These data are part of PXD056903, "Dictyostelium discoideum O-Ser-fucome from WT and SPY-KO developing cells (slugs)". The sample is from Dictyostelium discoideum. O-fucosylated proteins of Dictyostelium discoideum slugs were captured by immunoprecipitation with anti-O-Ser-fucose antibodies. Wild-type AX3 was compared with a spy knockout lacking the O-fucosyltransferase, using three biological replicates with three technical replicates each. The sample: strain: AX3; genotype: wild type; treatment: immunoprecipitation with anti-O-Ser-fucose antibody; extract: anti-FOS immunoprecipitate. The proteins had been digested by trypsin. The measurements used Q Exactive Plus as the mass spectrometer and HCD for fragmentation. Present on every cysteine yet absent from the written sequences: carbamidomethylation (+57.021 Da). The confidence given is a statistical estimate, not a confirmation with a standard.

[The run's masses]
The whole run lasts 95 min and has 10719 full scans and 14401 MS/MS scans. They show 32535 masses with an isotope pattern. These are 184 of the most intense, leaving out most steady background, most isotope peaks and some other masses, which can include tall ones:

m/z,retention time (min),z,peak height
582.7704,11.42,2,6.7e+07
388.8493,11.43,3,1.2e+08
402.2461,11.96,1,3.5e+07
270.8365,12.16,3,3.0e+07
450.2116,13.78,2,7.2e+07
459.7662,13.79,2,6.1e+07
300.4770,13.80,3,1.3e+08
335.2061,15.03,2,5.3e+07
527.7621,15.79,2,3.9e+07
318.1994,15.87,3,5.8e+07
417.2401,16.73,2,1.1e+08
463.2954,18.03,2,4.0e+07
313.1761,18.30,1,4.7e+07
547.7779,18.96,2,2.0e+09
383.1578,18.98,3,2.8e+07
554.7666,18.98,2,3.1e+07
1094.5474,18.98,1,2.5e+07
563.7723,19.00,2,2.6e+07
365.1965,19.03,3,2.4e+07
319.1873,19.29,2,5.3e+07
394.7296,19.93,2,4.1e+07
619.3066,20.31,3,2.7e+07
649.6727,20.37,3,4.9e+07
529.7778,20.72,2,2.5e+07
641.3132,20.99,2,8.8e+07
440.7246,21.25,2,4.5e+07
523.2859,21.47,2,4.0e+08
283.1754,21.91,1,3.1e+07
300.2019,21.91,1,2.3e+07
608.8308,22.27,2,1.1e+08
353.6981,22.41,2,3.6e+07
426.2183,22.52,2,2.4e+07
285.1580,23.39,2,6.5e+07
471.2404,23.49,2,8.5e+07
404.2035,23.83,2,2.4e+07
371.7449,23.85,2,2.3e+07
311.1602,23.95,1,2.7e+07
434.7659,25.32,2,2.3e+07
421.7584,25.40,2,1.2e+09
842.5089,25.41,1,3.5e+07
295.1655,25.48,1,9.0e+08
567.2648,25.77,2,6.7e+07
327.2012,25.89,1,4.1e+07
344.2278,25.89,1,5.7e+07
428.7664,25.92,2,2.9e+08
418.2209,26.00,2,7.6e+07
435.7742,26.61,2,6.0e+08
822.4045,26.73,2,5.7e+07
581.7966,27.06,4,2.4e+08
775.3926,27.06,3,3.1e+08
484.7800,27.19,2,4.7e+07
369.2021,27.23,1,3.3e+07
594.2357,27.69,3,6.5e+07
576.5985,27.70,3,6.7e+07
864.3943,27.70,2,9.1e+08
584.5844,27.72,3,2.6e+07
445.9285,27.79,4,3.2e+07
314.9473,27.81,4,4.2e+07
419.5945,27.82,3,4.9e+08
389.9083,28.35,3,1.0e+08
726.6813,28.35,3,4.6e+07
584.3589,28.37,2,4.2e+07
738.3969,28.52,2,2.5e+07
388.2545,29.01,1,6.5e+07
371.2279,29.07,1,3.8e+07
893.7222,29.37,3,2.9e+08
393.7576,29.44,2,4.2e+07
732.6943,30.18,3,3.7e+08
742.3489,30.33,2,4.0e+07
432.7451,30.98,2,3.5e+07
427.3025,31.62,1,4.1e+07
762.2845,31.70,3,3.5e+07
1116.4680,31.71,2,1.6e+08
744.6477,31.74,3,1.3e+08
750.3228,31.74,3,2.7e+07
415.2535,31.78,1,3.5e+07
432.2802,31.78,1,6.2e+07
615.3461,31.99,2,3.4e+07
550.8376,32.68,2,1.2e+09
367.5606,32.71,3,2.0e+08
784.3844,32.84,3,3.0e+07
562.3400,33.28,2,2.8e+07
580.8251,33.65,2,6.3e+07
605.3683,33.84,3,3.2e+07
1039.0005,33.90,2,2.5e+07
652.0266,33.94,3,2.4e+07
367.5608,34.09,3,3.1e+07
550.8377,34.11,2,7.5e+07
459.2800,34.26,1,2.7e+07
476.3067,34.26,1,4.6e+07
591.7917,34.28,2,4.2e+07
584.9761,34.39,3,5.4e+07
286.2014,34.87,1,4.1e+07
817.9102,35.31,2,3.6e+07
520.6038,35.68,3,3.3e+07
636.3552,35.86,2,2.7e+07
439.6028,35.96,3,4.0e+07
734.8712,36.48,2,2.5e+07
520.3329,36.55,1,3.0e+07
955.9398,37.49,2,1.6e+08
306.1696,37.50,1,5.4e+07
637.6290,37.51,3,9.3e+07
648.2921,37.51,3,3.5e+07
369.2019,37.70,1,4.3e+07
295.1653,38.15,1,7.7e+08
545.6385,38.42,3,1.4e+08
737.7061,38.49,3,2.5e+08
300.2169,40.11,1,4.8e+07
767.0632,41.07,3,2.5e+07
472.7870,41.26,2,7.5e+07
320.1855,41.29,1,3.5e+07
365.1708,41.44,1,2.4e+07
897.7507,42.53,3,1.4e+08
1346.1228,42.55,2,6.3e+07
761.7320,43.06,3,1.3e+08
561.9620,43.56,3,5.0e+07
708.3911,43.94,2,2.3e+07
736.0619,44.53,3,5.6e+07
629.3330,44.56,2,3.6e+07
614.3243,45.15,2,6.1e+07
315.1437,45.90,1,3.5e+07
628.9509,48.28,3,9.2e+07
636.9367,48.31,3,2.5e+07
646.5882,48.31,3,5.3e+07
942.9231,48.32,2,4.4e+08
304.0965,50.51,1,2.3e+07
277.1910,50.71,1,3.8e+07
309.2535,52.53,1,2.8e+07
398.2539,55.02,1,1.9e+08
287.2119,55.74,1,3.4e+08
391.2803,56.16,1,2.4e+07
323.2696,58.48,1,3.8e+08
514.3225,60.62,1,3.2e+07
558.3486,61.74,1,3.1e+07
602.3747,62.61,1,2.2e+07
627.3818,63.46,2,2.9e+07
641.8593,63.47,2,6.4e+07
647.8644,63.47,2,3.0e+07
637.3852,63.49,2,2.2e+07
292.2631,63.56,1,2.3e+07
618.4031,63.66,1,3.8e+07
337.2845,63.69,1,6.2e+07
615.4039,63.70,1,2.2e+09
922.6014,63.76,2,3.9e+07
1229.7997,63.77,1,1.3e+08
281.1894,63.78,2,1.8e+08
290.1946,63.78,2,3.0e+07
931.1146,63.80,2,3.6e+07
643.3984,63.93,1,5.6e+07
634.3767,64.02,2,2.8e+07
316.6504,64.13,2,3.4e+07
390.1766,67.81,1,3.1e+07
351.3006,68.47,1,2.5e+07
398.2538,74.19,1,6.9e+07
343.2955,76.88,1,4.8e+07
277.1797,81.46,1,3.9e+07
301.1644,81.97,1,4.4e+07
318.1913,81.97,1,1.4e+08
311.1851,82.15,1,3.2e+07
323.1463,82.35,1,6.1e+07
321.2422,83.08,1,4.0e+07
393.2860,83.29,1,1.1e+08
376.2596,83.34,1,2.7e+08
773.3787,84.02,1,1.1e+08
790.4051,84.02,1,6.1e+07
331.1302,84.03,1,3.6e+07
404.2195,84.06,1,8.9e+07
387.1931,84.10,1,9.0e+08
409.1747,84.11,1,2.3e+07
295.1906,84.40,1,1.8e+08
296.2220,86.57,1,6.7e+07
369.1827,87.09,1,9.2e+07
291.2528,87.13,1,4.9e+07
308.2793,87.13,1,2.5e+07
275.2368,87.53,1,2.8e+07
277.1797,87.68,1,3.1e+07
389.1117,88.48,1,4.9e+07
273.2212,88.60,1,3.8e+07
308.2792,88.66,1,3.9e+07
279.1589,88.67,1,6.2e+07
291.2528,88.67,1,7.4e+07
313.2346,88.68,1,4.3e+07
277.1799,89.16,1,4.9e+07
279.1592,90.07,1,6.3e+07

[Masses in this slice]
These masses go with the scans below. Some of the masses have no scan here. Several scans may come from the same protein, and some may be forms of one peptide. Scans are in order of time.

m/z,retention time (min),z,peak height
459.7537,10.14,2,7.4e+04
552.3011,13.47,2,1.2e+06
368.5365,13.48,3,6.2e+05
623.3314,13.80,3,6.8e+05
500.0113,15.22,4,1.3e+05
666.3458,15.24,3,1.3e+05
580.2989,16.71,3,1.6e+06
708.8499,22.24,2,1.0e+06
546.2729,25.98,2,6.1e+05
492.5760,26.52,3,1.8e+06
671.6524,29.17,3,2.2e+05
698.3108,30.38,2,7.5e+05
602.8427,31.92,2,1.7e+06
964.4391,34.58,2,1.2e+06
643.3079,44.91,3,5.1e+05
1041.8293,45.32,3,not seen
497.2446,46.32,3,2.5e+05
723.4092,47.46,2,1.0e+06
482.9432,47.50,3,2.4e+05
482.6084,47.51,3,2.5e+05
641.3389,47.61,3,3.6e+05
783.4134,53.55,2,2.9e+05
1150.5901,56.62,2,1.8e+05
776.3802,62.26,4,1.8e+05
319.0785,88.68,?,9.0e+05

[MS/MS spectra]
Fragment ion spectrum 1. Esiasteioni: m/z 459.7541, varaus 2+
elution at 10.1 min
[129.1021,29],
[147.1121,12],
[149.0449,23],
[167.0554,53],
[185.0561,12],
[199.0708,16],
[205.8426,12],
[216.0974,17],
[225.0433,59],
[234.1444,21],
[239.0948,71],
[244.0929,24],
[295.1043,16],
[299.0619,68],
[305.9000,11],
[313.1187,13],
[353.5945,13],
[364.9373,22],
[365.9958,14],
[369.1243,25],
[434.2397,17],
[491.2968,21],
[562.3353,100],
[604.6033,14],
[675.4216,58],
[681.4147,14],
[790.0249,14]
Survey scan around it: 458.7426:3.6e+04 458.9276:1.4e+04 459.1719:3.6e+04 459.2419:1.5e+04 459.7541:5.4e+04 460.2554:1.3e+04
Rank 1: NELASTRK (prob. 0.80)
From: Uncharacterized protein (DDB_G0292520, Q54D96), if the peptide is right
Assigned peaks: y1 = 147.1121; y4 = 491.2968; y5 = 562.3353; y6 = 675.4216; b2 = 244.0929; y1-H2O = 129.1021; a2 = 216.0974

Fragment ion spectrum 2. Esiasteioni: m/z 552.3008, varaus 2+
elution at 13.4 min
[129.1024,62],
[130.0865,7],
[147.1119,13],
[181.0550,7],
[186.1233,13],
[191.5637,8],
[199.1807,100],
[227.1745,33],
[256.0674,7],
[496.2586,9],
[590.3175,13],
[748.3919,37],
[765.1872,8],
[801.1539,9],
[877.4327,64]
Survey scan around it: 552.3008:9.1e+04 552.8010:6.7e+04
Rank 1: LLESAGKEEK (prob. 0.90)
From: ATP synthase F(1) complex catalytic subunit beta, mitochondrial (atp5f1b, Q55CS9)
Assigned peaks: y1 = 147.1119; y5 = 590.3175; y7 = 748.3919; y8 = 877.4327; b2 = 227.1745; y1-H2O = 129.1024; y1-NH3 = 130.0865; a2 = 199.1807; int(GK) = 186.1233

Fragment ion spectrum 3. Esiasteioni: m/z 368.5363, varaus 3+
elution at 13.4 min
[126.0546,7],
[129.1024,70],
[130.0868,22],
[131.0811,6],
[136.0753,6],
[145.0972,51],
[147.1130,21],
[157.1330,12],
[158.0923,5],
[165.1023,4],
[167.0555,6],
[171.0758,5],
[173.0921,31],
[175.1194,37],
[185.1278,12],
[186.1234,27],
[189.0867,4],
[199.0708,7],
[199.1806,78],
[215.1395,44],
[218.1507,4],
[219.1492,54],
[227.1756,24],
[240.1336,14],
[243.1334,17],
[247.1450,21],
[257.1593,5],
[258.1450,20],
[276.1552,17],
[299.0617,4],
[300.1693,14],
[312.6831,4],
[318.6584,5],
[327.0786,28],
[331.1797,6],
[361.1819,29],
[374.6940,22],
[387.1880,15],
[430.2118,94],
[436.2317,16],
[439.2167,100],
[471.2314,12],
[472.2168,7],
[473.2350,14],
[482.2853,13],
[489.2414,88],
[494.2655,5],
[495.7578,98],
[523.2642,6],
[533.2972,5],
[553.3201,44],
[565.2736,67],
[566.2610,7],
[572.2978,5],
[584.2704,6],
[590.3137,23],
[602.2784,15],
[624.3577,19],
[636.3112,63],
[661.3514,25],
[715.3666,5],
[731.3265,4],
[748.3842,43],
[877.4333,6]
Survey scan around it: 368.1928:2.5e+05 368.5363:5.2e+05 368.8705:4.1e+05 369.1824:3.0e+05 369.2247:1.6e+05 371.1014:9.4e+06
The same neutral mass as scan 2, at another charge and at about the same time. Recurring here: that scan's b2, y1, y5, y7 and y8.
Rank 1: LLESAGKEEK (prob. 0.99)
From: ATP synthase F(1) complex catalytic subunit beta, mitochondrial (atp5f1b, Q55CS9)
Assigned peaks: y1 = 147.1130; y2 = 276.1552; y4 = 533.2972; y5 = 590.3137; y6 = 661.3514; y6²⁺ = 331.1797; y7 = 748.3842; y7²⁺ = 374.6940; y8 = 877.4333; y8²⁺ = 439.2167; y9²⁺ = 495.7578; b2 = 227.1756; y1-H2O = 129.1024; y1-NH3 = 130.0868; y2-H2O = 258.1450; y3-H2O = 387.1880; y8-H2O²⁺ = 430.2118; a2 = 199.1806; int(GK) = 186.1234; int(LE-CO) = 215.1395; int(LE) = 243.1334; int(AGK) = 257.1593

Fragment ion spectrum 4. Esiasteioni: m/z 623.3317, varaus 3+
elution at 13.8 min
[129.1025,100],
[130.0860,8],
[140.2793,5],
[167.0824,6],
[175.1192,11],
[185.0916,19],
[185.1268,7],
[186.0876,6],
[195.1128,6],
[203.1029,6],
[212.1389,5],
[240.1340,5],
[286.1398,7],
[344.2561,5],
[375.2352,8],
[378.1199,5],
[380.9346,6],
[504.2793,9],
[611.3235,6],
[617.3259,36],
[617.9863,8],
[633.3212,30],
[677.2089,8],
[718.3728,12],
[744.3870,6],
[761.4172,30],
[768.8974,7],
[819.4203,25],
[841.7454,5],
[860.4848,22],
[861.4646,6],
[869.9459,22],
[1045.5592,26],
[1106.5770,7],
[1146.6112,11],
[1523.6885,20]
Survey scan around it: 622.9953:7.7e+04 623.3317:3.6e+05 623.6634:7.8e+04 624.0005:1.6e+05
Rank 1: KTTTTSTTGQVKEETVR isolated at M+1 (prob. 0.99)
From: ATP synthase F(1) complex catalytic subunit beta, mitochondrial (atp5f1b, Q55CS9)
Assigned peaks: y1 = 175.1192; y3 = 375.2352; y4 = 504.2793; y5 = 633.3212; y6 = 761.4172; y7 = 860.4848; y9 = 1045.5592; y10 = 1146.6112; y13²⁺ = 718.3728; y14²⁺ = 768.8974; y15²⁺ = 819.4203; y16²⁺ = 869.9459; b11 = 1106.5770; y6-NH3 = 744.3870; b2-H2O = 212.1389; precursor-NH3³⁺ = 617.3259; int(TT-H2O) = 185.0916; int(GQ) = 186.0876; int(TT) = 203.1029

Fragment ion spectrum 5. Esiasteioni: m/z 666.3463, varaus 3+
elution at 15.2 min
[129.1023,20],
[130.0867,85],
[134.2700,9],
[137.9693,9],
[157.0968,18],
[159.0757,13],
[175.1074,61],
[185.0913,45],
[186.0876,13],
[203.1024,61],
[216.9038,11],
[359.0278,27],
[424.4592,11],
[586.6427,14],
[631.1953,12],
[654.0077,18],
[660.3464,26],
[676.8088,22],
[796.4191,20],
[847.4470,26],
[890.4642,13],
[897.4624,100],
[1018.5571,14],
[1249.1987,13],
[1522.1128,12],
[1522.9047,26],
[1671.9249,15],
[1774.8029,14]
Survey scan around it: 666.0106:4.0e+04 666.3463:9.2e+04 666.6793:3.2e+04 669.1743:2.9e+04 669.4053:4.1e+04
Rank 1: TTTTSTTGQVKEETVREK isolated at M+1 (prob. 0.60)
From: ATP synthase F(1) complex catalytic subunit beta, mitochondrial (atp5f1b, Q55CS9), if the peptide is right
Assigned peaks: y7 = 890.4642; y8 = 1018.5571; y14²⁺ = 796.4191; y16²⁺ = 897.4624; b2 = 203.1024; y1-H2O = 129.1023; y1-NH3 = 130.0867; b2-H2O = 185.0913; a2 = 175.1074; precursor-NH3³⁺ = 660.3464; int(TG) = 159.0757; int(GQ) = 186.0876

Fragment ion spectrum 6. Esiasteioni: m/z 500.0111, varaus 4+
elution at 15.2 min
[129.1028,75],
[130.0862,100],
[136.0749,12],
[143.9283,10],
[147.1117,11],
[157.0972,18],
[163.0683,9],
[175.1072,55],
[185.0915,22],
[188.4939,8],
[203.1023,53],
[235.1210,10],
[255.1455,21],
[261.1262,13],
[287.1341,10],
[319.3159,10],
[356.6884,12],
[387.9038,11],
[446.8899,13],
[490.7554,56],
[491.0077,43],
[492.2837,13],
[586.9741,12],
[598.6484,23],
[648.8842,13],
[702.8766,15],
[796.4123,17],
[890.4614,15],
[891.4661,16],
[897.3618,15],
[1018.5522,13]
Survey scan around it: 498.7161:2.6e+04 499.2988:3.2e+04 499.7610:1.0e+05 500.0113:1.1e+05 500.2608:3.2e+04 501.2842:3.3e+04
Rank 1: TTTTSTTGQVKEETVREK isolated at M+1 (prob. 0.90)
From: ATP synthase F(1) complex catalytic subunit beta, mitochondrial (atp5f1b, Q55CS9)
Assigned peaks: y1 = 147.1117; y7 = 890.4614; y8 = 1018.5522; y14²⁺ = 796.4123; y16³⁺ = 598.6484; b2 = 203.1023; y1-H2O = 129.1028; y1-NH3 = 130.0862; b2-H2O = 185.0915; a2 = 175.1072; int(TGQ) = 287.1341; y7+i = 891.4661

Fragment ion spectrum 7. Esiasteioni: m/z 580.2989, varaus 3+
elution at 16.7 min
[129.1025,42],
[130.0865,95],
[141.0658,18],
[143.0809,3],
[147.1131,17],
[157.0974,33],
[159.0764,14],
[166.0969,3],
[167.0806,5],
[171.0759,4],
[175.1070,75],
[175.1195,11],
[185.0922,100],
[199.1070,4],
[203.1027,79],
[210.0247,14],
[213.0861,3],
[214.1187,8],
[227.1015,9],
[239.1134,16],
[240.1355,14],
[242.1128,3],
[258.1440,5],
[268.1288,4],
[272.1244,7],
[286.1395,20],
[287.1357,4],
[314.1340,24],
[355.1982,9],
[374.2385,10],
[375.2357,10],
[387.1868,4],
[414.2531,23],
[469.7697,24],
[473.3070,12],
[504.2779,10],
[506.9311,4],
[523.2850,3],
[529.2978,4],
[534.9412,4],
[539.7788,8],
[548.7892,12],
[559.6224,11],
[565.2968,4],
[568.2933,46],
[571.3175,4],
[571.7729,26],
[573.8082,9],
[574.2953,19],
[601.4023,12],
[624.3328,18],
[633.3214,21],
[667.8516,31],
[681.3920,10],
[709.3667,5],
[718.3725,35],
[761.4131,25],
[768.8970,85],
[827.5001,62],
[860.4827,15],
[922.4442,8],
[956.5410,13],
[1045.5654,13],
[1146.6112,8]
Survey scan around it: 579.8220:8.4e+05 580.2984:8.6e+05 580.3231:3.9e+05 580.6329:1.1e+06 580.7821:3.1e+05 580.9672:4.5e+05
Rank 1: TTTTSTTGQVKEETVR (prob. 0.99)
From: ATP synthase F(1) complex catalytic subunit beta, mitochondrial (atp5f1b, Q55CS9)
Assigned peaks: y1 = 175.1195; y3 = 375.2357; y4 = 504.2779; y5 = 633.3214; y6 = 761.4131; y7 = 860.4827; y9 = 1045.5654; y9²⁺ = 523.2850; y10 = 1146.6112; y10²⁺ = 573.8082; y11²⁺ = 624.3328; y12²⁺ = 667.8516; y13²⁺ = 718.3725; y14²⁺ = 768.8970; b2 = 203.1027; y10-NH3²⁺ = 565.2968; y13-H2O²⁺ = 709.3667; b2-H2O = 185.0922; b3-H2O = 286.1395; b4-H2O = 387.1868; a2 = 175.1070; precursor-H2O³⁺ = 574.2953; int(TG-H2O) = 141.0658; int(TG) = 159.0764; int(KE-H2O) = 240.1355; int(KE) = 258.1440; int(TGQ) = 287.1357

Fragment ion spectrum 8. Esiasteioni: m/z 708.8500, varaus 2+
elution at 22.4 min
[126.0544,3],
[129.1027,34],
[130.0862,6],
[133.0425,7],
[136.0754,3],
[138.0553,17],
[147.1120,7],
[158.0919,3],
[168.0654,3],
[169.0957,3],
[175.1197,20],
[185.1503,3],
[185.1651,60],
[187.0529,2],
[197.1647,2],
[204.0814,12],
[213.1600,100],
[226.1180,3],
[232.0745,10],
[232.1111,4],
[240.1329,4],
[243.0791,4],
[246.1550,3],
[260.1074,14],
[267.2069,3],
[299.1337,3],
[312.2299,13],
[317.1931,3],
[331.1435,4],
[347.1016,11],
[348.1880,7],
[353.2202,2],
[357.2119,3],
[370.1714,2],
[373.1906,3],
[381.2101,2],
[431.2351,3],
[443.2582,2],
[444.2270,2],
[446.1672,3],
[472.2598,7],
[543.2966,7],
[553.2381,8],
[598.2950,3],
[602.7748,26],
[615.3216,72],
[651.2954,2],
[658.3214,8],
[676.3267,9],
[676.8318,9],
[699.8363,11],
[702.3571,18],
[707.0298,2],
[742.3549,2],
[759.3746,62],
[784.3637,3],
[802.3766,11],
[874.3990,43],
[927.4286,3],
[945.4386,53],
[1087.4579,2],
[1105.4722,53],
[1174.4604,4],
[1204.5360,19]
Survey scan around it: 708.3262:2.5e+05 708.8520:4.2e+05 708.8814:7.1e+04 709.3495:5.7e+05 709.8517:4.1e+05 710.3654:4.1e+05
Rank 1: VLVCADGSPSNAAR (prob. 0.99)
From: Conditioned medium factor receptor 1 (cmfB, Q9U641)
Assigned peaks: y1 = 175.1197; y2 = 246.1550; y3 = 317.1931; y4 = 431.2351; y6 = 615.3216; y7 = 702.3571; y8 = 759.3746; y9 = 874.3990; y10 = 945.4386; y11 = 1105.4722; y11²⁺ = 553.2381; y12 = 1204.5360; y12²⁺ = 602.7748; b2 = 213.1600; b3 = 312.2299; b4 = 472.2598; b5 = 543.2966; b6 = 658.3214; b8 = 802.3766; y1-NH3 = 158.0919; y6-NH3 = 598.2950; y8-NH3 = 742.3549; y10-H2O = 927.4286; y11-H2O = 1087.4579; b8-H2O = 784.3637; a2 = 185.1651; precursor-H2O²⁺ = 699.8363; int(CA-CO) = 204.0814; int(CA) = 232.0745; int(VC-CO) = 232.1111; int(VC) = 260.1074; int(PSN) = 299.1337; int(VCA) = 331.1435; int(CAD) = 347.1016; int(PSNA) = 370.1714; int(LVC) = 373.1906; int(LVCA) = 444.2270; int(VCAD) = 446.1672; imm. C(cam) = 133.0425

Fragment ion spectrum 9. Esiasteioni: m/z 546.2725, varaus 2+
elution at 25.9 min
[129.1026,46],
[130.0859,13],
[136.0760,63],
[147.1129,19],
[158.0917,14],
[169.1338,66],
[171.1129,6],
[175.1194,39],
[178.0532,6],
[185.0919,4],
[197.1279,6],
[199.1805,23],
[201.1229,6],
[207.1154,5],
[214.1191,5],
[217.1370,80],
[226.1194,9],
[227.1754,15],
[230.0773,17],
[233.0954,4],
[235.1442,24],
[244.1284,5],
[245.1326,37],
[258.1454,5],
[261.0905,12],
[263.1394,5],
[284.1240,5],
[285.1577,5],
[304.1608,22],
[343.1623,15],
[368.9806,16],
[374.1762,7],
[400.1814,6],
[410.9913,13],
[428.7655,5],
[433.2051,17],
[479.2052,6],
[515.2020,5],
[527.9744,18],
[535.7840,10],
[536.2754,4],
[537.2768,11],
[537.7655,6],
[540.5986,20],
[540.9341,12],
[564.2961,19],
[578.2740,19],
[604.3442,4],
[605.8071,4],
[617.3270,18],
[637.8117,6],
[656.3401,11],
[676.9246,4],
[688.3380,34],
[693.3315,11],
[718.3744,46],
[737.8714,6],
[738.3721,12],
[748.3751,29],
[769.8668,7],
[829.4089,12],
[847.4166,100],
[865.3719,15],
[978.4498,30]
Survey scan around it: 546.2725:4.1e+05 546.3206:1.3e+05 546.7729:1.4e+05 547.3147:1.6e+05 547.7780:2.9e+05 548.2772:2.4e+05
Rank 1: IMETALEER (prob. 0.99)
From: Uncharacterized protein (DDB_G0292520, Q54D96)
Assigned peaks: y1 = 175.1194; y2 = 304.1608; y3 = 433.2051; y5 = 617.3270; y6 = 718.3744; y7 = 847.4166; y8 = 978.4498; b2 = 245.1326; b3 = 374.1762; y1-NH3 = 158.0917; y7-H2O = 829.4089; a2 = 217.1370; precursor-NH3²⁺ = 537.7655

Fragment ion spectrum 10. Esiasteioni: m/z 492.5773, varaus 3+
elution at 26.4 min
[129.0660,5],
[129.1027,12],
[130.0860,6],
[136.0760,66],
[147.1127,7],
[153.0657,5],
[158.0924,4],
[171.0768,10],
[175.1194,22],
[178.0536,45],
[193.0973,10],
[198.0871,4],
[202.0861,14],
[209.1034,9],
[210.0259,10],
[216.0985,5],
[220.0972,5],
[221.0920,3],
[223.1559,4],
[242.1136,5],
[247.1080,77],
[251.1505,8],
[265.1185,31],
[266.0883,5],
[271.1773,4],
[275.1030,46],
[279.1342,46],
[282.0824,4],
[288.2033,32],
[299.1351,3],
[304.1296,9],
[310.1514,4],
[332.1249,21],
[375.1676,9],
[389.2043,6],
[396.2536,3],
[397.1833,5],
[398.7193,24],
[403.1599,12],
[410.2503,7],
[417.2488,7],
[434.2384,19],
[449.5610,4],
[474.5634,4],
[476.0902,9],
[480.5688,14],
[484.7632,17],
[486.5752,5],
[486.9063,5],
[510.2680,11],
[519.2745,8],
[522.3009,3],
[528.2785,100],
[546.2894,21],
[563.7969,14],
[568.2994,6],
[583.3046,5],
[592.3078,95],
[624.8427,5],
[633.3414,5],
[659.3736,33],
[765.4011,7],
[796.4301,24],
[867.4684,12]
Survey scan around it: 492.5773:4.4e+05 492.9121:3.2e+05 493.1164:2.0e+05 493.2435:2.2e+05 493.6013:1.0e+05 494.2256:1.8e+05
Rank 1: EYGASTAHLEELR (prob. 0.99)
From: ATP synthase F(1) complex catalytic subunit beta, mitochondrial (atp5f1b, Q55CS9)
Assigned peaks: y1 = 175.1194; y2 = 288.2033; y3 = 417.2488; y4 = 546.2894; y5 = 659.3736; y6 = 796.4301; y6²⁺ = 398.7193; y7 = 867.4684; y7²⁺ = 434.2384; y8²⁺ = 484.7632; y9²⁺ = 528.2785; y10²⁺ = 563.7969; y11²⁺ = 592.3078; y12³⁺ = 449.5610; y1-NH3 = 158.0924; y2-NH3 = 271.1773; y9-H2O²⁺ = 519.2745; y11-H2O²⁺ = 583.3046; b2-H2O = 275.1030; b3-H2O = 332.1249; b4-H2O = 403.1599; a2 = 265.1185; precursor-H2O³⁺ = 486.5752; int(GA) = 129.0660; int(YG-CO) = 193.0973; int(GAS-H2O) = 198.0871; int(AH) = 209.1034; int(GAS) = 216.0985; int(YG) = 221.0920; int(HL-CO) = 223.1559; int(HL) = 251.1505; int(TAH) = 310.1514; int(STAH) = 397.1833; imm. Y = 136.0760; precursor-H2O³⁺+i = 486.9063

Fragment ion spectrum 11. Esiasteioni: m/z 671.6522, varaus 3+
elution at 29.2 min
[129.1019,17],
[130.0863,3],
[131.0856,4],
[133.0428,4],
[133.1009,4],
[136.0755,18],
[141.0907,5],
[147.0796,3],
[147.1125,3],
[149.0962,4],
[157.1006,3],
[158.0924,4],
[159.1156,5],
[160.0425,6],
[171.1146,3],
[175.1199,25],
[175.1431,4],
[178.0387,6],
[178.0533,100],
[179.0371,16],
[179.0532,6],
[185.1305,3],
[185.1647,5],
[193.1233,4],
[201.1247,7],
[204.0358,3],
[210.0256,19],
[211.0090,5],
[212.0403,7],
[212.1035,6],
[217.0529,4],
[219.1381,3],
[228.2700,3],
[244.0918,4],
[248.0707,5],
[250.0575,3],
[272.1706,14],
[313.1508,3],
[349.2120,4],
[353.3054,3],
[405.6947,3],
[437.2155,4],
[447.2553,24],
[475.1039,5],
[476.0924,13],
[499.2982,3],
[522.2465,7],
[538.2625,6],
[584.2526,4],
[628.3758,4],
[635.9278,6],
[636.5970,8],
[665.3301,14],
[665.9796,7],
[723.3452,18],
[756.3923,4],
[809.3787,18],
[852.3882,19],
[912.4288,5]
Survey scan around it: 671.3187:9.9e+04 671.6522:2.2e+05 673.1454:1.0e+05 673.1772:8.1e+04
Rank 1: MGADLKENTTVENATFDR isolated at M+1 (prob. 0.90)
From: Conditioned medium factor receptor 1 (cmfB, Q9U641)
Assigned peaks: y1 = 175.1199; y3 = 437.2155; y4 = 538.2625; y6 = 723.3452; y7 = 852.3882; y1-NH3 = 158.0924; b10-H2O²⁺ = 522.2465

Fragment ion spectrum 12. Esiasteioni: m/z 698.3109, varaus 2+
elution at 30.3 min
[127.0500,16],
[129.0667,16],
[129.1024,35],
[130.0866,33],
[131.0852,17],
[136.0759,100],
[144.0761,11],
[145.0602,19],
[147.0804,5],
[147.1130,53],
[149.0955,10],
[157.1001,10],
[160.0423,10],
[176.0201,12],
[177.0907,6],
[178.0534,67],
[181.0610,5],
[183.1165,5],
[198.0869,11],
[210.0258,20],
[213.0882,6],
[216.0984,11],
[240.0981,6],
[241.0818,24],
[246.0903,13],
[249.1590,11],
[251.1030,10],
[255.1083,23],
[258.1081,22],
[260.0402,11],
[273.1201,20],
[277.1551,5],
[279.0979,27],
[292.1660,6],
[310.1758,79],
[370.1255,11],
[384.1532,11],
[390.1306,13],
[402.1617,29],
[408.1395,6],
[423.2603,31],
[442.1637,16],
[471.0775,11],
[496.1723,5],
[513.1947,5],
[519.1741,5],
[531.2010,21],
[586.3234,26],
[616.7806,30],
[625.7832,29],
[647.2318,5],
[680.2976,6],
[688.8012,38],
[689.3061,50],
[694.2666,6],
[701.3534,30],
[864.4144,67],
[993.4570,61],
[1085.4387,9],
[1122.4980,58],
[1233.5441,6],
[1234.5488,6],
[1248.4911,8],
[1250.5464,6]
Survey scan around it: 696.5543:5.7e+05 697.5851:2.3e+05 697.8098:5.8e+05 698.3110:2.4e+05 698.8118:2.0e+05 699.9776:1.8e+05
Rank 1: GSQEEYDYLYK isolated at M+1 (prob. 0.99)
From: Ras-related protein Rab-11A (rab11A, P36412)
Assigned peaks: y1 = 147.1130; y2 = 310.1758; y3 = 423.2603; y4 = 586.3234; y5 = 701.3534; y6 = 864.4144; y7 = 993.4570; y8 = 1122.4980; y9 = 1250.5464; y9²⁺ = 625.7832; b2 = 145.0602; b3 = 273.1201; b4 = 402.1617; b5 = 531.2010; b6 = 694.2666; b9 = 1085.4387; b10 = 1248.4911; y1-H2O = 129.1024; y1-NH3 = 130.0866; y2-H2O = 292.1660; y9-NH3 = 1233.5441; y9-H2O²⁺ = 616.7806; b2-H2O = 127.0500; b3-H2O = 255.1083; b4-H2O = 384.1532; b5-H2O = 513.1947; precursor-H2O²⁺ = 688.8012; int(SQ-H2O) = 198.0869; int(SQ) = 216.0984; int(QE-H2O) = 240.0981; int(YL-CO) = 249.1590; int(YD-CO) = 251.1030; int(QE) = 258.1081; int(YL) = 277.1551; int(YD) = 279.0979; int(EYD-H2O) = 390.1306; int(EYD) = 408.1395; int(YDY) = 442.1637; imm. Y = 136.0759; precursor-H2O²⁺+i = 689.3061; y9-NH3+i = 1234.5488

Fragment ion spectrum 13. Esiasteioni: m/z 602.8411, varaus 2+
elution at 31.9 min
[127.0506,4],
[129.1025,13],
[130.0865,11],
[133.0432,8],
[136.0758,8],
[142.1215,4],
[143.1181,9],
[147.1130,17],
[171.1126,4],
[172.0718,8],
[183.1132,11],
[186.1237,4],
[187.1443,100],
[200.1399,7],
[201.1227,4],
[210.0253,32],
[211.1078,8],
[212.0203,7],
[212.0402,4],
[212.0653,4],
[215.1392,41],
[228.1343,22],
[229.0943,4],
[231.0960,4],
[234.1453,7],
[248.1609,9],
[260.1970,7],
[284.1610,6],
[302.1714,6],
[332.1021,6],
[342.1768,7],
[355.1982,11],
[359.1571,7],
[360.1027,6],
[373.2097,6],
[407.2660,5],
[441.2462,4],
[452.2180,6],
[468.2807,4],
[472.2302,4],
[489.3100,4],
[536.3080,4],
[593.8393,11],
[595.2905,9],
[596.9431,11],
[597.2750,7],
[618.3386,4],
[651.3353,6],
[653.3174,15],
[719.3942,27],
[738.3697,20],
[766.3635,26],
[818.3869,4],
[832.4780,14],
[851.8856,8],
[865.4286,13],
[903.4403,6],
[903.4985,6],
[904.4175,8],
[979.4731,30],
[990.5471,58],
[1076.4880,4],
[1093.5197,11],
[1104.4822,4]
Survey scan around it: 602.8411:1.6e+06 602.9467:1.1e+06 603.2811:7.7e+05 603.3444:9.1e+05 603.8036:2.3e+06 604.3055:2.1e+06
Rank 1: TLSAITEQITK (prob. 0.99)
From: Conditioned medium factor receptor 1 (cmfB, Q9U641)
Assigned peaks: y1 = 147.1130; y2 = 248.1609; y6 = 719.3942; y7 = 832.4780; y9 = 990.5471; b2 = 215.1392; b3 = 302.1714; b4 = 373.2097; y1-H2O = 129.1025; y1-NH3 = 130.0865; b3-H2O = 284.1610; b4-H2O = 355.1982; b5-H2O = 468.2807; a2 = 187.1443; precursor-H2O²⁺ = 593.8393; int(LS-H2O) = 183.1132; int(LS) = 201.1227; int(TE) = 231.0960; int(TEQ) = 359.1571
Another precursor seems to contribute: INNVDDEFLK/2 at m/z 603.80, with b2 = 228.1343; y2 = 260.1970; b3 = 342.1768; y3 = 407.2660; b4 = 441.2462; y4 = 536.3080; y5 = 651.3353; y6 = 766.3635; y7 = 865.4286; y8 = 979.4731; y9 = 1093.5197

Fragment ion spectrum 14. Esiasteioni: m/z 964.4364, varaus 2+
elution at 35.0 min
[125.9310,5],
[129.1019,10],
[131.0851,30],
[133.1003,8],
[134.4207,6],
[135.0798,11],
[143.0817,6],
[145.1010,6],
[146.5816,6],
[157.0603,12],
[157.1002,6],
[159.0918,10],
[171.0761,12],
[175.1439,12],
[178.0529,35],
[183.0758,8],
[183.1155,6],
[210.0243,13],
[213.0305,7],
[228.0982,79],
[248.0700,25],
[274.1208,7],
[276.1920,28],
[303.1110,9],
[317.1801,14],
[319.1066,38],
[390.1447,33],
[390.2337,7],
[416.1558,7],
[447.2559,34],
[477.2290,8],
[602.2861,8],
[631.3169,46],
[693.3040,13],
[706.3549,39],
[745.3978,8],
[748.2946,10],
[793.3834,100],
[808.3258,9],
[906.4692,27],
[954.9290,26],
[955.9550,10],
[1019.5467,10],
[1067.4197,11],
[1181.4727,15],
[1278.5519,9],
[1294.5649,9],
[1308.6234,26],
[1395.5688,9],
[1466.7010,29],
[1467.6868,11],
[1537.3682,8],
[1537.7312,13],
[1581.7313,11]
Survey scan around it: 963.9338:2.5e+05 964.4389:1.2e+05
Rank 1: STGVWTINCVDSEDNTK isolated at M+2 (prob. 0.90)
From: Conditioned medium factor receptor 1 (cmfB, Q9U641)
Assigned peaks: y4 = 477.2290; y6 = 693.3040; y7 = 808.3258; y9 = 1067.4197; y10 = 1181.4727; y11 = 1294.5649; b7 = 745.3978; y1-H2O = 129.1019; b2-H2O = 171.0761; b3-H2O = 228.0982; precursor-NH3²⁺ = 954.9290; imm. W = 159.0918

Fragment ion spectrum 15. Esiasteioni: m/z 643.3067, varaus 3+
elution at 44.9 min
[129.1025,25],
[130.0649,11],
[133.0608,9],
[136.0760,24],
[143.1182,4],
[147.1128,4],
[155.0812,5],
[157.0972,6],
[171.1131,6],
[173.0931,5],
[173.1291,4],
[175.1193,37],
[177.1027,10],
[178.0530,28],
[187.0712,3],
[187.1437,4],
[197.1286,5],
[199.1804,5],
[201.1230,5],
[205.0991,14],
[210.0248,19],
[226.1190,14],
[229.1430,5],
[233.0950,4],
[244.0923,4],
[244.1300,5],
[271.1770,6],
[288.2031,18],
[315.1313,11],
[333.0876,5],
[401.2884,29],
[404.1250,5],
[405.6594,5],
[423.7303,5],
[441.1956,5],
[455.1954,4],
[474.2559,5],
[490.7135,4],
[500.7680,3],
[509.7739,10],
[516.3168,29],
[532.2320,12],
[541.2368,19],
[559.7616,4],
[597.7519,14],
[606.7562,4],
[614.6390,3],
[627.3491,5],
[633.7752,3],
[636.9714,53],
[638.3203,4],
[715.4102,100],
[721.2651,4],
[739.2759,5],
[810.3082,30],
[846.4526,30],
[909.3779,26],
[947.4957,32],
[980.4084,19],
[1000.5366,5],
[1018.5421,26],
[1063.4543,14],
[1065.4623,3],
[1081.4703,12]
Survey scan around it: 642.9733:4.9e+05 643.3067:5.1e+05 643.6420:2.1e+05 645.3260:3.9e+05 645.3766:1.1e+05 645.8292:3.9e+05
Rank 1: DKYCGDAVATMAQDILR isolated at M+1 (prob. 0.98)
From: Conditioned medium factor receptor 1 (cmfB, Q9U641)
Assigned peaks: y1 = 175.1193; y2 = 288.2031; y3 = 401.2884; y4 = 516.3168; y6 = 715.4102; y7 = 846.4526; y7²⁺ = 423.7303; y8 = 947.4957; y8²⁺ = 474.2559; y9 = 1018.5421; y9²⁺ = 509.7739; b2 = 244.1300; b6 = 739.2759; b7 = 810.3082; b7²⁺ = 405.6594; b8 = 909.3779; b8²⁺ = 455.1954; b9 = 980.4084; b9²⁺ = 490.7135; b10 = 1081.4703; b10²⁺ = 541.2368; b11²⁺ = 606.7562; y2-NH3 = 271.1770; y5-NH3 = 627.3491; y9-H2O = 1000.5366; y9-H2O²⁺ = 500.7680; b2-H2O = 226.1190; b6-H2O = 721.2651; b10-H2O = 1063.4543; b10-H2O²⁺ = 532.2320; b11-H2O²⁺ = 597.7519; precursor-H2O³⁺ = 636.9714; int(AV-CO) = 143.1182; int(AT-H2O) = 155.0812; int(AV) = 171.1131; int(AT) = 173.0931; int(DA) = 187.0712; int(TM-CO) = 205.0991; int(TM) = 233.0950; int(QD) = 244.0923; int(AQD) = 315.1313; int(CGD) = 333.0876; int(CGDA) = 404.1250; imm. Y = 136.0760

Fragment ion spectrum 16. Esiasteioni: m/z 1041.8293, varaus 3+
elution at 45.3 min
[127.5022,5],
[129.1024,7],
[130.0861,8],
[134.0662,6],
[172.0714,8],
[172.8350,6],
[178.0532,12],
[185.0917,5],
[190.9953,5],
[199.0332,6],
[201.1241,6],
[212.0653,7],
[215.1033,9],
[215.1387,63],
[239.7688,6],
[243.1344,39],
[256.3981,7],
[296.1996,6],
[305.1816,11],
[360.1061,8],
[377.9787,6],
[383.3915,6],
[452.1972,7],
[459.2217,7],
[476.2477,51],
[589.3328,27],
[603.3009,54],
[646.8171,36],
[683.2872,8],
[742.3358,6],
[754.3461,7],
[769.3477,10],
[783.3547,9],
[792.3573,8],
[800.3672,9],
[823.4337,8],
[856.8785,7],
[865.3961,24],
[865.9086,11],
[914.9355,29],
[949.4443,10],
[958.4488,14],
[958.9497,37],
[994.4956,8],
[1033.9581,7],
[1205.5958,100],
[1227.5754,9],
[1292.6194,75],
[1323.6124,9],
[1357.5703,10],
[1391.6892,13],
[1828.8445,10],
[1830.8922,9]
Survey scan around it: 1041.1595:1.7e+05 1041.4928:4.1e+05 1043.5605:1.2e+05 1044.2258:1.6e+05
Rank 1: ELVDEDLGHFAQNGGFVSPNGNSFIGNSAK isolated at M+3 (prob. 0.90)
From: Conditioned medium factor receptor 1 (cmfB, Q9U641)
Assigned peaks: y3 = 305.1816; y5 = 476.2477; y6 = 589.3328; y8 = 823.4337; y10 = 994.4956; y12 = 1205.5958; y12²⁺ = 603.3009; y13 = 1292.6194; y13²⁺ = 646.8171; y14 = 1391.6892; b2 = 243.1344; b16²⁺ = 865.3961; b17 = 1828.8445; b17²⁺ = 914.9355; b18²⁺ = 958.4488; y1-H2O = 129.1024; y1-NH3 = 130.0861; y2-NH3 = 201.1241; y5-NH3 = 459.2217; y26-H2O²⁺ = 1323.6124; b6-H2O = 683.2872; b14-H2O²⁺ = 754.3461; b15-NH3²⁺ = 783.3547; b16-NH3²⁺ = 856.8785; b18-H2O²⁺ = 949.4443; a2 = 215.1387; int(NG) = 172.0714; int(SP) = 185.0917; int(VD) = 215.1033; int(DED) = 360.1061; b18²⁺+i = 958.9497

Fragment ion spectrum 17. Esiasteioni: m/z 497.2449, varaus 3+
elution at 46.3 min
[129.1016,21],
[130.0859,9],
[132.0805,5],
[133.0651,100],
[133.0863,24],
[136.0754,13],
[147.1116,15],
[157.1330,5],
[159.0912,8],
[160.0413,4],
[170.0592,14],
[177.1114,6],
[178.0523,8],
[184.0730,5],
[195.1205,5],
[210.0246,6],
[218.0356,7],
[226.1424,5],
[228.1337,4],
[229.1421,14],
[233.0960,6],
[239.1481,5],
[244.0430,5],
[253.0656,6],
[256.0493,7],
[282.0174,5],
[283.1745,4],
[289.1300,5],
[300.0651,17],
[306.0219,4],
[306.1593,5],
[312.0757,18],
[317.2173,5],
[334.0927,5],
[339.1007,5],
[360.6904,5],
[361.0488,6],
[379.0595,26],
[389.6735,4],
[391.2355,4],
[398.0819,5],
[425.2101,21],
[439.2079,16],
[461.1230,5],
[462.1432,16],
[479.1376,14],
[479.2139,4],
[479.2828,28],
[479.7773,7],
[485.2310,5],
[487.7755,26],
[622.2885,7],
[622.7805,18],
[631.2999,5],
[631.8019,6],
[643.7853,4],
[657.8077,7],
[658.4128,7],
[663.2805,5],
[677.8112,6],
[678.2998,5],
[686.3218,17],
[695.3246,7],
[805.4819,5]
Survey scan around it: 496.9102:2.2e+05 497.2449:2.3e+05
Rank 1: no reliable match

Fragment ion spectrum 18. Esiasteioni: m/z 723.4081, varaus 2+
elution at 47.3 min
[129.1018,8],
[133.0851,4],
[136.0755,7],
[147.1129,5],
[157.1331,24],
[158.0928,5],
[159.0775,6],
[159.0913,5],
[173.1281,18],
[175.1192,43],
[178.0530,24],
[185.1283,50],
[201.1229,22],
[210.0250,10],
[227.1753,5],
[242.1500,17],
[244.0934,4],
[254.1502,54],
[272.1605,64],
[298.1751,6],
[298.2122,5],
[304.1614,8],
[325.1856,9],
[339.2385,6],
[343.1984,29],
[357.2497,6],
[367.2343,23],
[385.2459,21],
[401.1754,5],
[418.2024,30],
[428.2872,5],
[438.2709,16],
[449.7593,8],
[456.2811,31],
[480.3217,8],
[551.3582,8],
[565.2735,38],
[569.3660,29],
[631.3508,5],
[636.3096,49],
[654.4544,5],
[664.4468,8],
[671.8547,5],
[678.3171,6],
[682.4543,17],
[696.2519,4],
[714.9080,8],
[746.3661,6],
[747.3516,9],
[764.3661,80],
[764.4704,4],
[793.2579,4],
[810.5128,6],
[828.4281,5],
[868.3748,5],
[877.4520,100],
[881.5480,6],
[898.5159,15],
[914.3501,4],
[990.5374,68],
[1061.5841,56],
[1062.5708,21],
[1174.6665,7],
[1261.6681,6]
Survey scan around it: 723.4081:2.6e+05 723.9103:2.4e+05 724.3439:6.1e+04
Rank 1: LASLALIQAFNER (prob. 0.99)
From: Conditioned medium factor receptor 1 (cmfB, Q9U641)
Assigned peaks: y1 = 175.1192; y2 = 304.1614; y3 = 418.2024; y4 = 565.2735; y5 = 636.3096; y6 = 764.3661; y7 = 877.4520; y8 = 990.5374; y9 = 1061.5841; y10 = 1174.6665; y11²⁺ = 631.3508; b2 = 185.1283; b3 = 272.1605; b4 = 385.2459; b5 = 456.2811; b6 = 569.3660; b7 = 682.4543; b8 = 810.5128; b9 = 881.5480; y1-NH3 = 158.0928; y3-NH3 = 401.1754; y6-H2O = 746.3661; y6-NH3 = 747.3516; b3-H2O = 254.1502; b4-H2O = 367.2343; b5-H2O = 438.2709; b6-H2O = 551.3582; b7-H2O = 664.4468; a2 = 157.1331; a4 = 357.2497; a5 = 428.2872; a7 = 654.4544; int(AS) = 159.0775; int(SL-CO) = 173.1281; int(SL) = 201.1229; int(LI) = 227.1753; int(IQ) = 242.1500; int(NE) = 244.0934; int(LAL) = 298.2122; int(ASLA) = 343.1984

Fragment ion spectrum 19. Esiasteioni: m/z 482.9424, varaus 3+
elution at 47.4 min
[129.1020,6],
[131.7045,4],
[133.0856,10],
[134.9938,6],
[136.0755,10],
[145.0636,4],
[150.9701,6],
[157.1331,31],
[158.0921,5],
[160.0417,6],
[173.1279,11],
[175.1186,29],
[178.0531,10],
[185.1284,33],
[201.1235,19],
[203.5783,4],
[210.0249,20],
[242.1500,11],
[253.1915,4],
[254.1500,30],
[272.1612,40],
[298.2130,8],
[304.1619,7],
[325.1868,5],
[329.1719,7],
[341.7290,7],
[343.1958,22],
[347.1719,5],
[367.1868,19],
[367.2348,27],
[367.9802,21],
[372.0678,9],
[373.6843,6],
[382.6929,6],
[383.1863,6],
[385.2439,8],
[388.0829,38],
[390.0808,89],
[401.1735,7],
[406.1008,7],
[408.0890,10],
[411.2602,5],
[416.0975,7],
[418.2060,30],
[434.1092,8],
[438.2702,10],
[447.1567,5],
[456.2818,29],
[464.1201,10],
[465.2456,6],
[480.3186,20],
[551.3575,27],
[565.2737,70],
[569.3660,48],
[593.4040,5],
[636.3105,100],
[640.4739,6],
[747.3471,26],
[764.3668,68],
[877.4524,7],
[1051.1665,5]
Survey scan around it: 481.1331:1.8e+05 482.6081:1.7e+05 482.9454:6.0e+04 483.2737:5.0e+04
Rank 1: LASLALIQAFNER isolated at M+1 (prob. 0.99)
From: Conditioned medium factor receptor 1 (cmfB, Q9U641)
Assigned peaks: y1 = 175.1186; y2 = 304.1619; y3 = 418.2060; y4 = 565.2737; y5 = 636.3105; y6 = 764.3668; y7 = 877.4524; b2 = 185.1284; b3 = 272.1612; b4 = 385.2439; b5 = 456.2818; b6 = 569.3660; y1-NH3 = 158.0921; y3-NH3 = 401.1735; y6-NH3 = 747.3471; y6-H2O²⁺ = 373.6843; b3-H2O = 254.1500; b4-H2O = 367.2348; b5-H2O = 438.2702; b6-H2O = 551.3575; a2 = 157.1331; int(SL-CO) = 173.1279; int(SL) = 201.1235; int(IQ) = 242.1500; int(LAL) = 298.2130; int(ASLA) = 343.1958; int(QAF) = 347.1719

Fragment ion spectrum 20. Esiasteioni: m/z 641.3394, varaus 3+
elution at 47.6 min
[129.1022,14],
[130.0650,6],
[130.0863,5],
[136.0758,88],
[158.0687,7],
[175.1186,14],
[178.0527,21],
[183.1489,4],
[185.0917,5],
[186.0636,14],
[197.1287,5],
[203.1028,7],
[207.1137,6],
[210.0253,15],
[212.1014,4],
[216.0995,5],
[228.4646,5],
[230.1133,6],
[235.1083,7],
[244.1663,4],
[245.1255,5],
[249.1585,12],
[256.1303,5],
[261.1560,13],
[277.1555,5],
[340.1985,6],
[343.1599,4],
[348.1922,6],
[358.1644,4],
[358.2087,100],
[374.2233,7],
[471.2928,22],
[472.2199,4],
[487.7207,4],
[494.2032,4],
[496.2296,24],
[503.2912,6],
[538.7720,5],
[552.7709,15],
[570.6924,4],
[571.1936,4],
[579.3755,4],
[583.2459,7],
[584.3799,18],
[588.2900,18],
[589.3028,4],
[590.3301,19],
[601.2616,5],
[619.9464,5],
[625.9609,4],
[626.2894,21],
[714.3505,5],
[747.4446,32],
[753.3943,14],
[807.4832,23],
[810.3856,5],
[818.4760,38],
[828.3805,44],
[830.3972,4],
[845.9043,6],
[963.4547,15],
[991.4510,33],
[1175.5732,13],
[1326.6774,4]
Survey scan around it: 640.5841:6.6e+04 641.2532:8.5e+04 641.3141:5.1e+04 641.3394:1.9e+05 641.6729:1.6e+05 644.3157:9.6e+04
Rank 1: EARDELNYLAYIIPGGK (prob. 0.99)
From: Conditioned medium factor receptor 1 (cmfB, Q9U641)
Assigned peaks: y3 = 261.1560; y4 = 358.2087; y5 = 471.2928; y6 = 584.3799; y7 = 747.4446; y7²⁺ = 374.2233; y8 = 818.4760; b4 = 472.2199; b5 = 601.2616; b6 = 714.3505; b7 = 828.3805; b8 = 991.4510; b8²⁺ = 496.2296; b9²⁺ = 552.7709; b10 = 1175.5732; b10²⁺ = 588.2900; y1-H2O = 129.1022; y1-NH3 = 130.0863; y4-H2O = 340.1985; b5-H2O = 583.2459; b7-H2O = 810.3856; b8-NH3²⁺ = 487.7207; a8 = 963.4547; int(AY-CO) = 207.1137; int(PGG) = 212.1014; int(AY) = 235.1083; int(YL-CO) = 249.1585; int(YL) = 277.1555; int(YLA) = 348.1922; int(DEL) = 358.1644; imm. Y = 136.0758

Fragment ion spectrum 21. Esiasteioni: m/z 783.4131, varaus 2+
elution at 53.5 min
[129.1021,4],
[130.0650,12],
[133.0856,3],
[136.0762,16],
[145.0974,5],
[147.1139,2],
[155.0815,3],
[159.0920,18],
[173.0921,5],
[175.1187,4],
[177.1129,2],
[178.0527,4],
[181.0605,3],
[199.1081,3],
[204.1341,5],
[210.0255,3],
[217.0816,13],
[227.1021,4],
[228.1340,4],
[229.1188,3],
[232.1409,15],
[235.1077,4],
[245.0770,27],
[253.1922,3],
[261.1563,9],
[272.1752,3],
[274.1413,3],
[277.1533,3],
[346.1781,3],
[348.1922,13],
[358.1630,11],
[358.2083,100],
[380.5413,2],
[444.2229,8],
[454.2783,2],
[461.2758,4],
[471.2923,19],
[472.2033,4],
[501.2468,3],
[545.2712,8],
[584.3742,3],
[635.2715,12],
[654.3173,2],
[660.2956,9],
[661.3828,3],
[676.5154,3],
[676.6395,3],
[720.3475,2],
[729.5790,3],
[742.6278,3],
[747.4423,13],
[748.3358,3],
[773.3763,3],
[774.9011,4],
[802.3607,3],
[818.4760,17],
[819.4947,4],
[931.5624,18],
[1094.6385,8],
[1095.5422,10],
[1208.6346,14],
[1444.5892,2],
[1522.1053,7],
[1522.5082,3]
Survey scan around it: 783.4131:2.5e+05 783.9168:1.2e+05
Against scan 20, this peptide measures about 356.18 Da lighter. Recurring here: that scan's y3, y4, y5, y6, y7 and y8. Shifted by that mass: that scan's b5 to 245.0770 (b2 here), b6 to 358.1630 (b3 here), b7 to 472.2033 (b4 here), b8 to 635.2715 (b5 here).
Rank 1: DELNYLAYIIPGGK (prob. 0.99)
From: Conditioned medium factor receptor 1 (cmfB, Q9U641)
Assigned peaks: y1 = 147.1139; y2 = 204.1341; y3 = 261.1563; y4 = 358.2083; y5 = 471.2923; y6 = 584.3742; y7 = 747.4423; y8 = 818.4760; y9 = 931.5624; y10 = 1094.6385; y12²⁺ = 661.3828; b2 = 245.0770; b3 = 358.1630; b4 = 472.2033; b5 = 635.2715; b9 = 1095.5422; b10 = 1208.6346; y1-H2O = 129.1021; b7-NH3 = 802.3607; a2 = 217.0816; precursor-NH3²⁺ = 774.9011; int(PG) = 155.0815; int(LN) = 228.1340; int(AY) = 235.1077; int(YL) = 277.1533; int(YLA) = 348.1922; int(LAYI) = 461.2758; imm. Y = 136.0762

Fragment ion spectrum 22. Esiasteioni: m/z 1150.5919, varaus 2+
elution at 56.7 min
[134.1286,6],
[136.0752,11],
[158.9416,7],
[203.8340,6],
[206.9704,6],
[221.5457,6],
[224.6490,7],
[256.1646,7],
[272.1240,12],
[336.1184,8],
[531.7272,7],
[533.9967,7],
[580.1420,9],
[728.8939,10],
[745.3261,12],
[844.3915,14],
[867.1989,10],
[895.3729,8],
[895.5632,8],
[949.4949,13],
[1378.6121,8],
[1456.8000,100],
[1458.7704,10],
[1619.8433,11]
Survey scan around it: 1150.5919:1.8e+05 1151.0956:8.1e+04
Rank 1: YDGVVFYPPSLLPGYCAIIR (prob. 0.60)
From: Conditioned medium factor receptor 1 (cmfB, Q9U641), if the peptide is right
Assigned peaks: y8 = 949.4949; y13 = 1456.8000; y13²⁺ = 728.8939; y14 = 1619.8433; b3 = 336.1184; b7 = 844.3915; int(GVV) = 256.1646; int(DGV) = 272.1240; imm. Y = 136.0752

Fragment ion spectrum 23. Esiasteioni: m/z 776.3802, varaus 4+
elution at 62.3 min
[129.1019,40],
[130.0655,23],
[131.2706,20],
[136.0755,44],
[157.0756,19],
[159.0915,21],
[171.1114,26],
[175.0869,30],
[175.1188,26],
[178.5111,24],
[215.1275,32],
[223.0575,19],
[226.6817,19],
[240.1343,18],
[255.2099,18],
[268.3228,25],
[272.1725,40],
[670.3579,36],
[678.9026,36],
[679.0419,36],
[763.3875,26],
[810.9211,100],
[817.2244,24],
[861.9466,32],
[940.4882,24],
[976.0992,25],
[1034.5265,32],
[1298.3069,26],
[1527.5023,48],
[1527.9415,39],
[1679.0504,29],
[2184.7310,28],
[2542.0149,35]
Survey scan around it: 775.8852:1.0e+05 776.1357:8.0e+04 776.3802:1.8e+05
Rank 1: not identified

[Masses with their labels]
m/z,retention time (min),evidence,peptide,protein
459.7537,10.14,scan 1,NELASTRK (uncertain),"Uncharacterized protein (Q54D96), if the peptide is right"
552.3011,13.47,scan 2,LLESAGKEEK,atp5f1b
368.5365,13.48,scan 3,LLESAGKEEK,atp5f1b
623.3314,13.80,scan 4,KTTTTSTTGQVKEETVR isolated at M+1,atp5f1b
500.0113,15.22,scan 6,TTTTSTTGQVKEETVREK isolated at M+1,atp5f1b
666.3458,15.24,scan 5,TTTTSTTGQVKEETVREK isolated at M+1 (uncertain),"atp5f1b, if the peptide is right"
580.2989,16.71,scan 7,TTTTSTTGQVKEETVR,atp5f1b
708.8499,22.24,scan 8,VLVCADGSPSNAAR,cmfB
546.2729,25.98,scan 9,IMETALEER,Uncharacterized protein (Q54D96)
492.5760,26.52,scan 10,EYGASTAHLEELR,atp5f1b
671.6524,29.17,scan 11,MGADLKENTTVENATFDR isolated at M+1,cmfB
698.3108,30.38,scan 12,GSQEEYDYLYK isolated at M+1,rab11A
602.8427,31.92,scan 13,TLSAITEQITK,cmfB
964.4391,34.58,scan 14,STGVWTINCVDSEDNTK isolated at M+2,cmfB
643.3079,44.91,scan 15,DKYCGDAVATMAQDILR isolated at M+1,cmfB
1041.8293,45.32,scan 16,ELVDEDLGHFAQNGGFVSPNGNSFIGNSAK isolated at M+3,cmfB
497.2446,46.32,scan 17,unknown,-
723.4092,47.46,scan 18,LASLALIQAFNER,cmfB
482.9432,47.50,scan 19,LASLALIQAFNER isolated at M+1,cmfB
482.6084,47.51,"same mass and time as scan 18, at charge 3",LASLALIQAFNER,cmfB
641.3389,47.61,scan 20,EARDELNYLAYIIPGGK,cmfB
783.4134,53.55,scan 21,DELNYLAYIIPGGK,cmfB
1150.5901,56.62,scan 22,YDGVVFYPPSLLPGYCAIIR (uncertain),"cmfB, if the peptide is right"
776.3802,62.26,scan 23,unknown,-
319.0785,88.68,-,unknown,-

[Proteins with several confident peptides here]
- Scans 2, 3, 4, 6, 7 and 10: 5 peptides of ATP synthase F(1) complex catalytic subunit beta, mitochondrial (atp5f1b, Q55CS9). These scans cover residues 573-601 and 619-631 of its 651 residues. Scan 5 may belong here too.
- Scans 8, 11, 13, 14, 15, 16, 18, 19, 20 and 21: 9 peptides of Conditioned medium factor receptor 1 (cmfB, Q9U641). These scans cover residues 9-19, 117-133, 140-169, 201-235, 243-256, 302-318 and 396-408 of its 510 residues. Scan 22 may belong here too.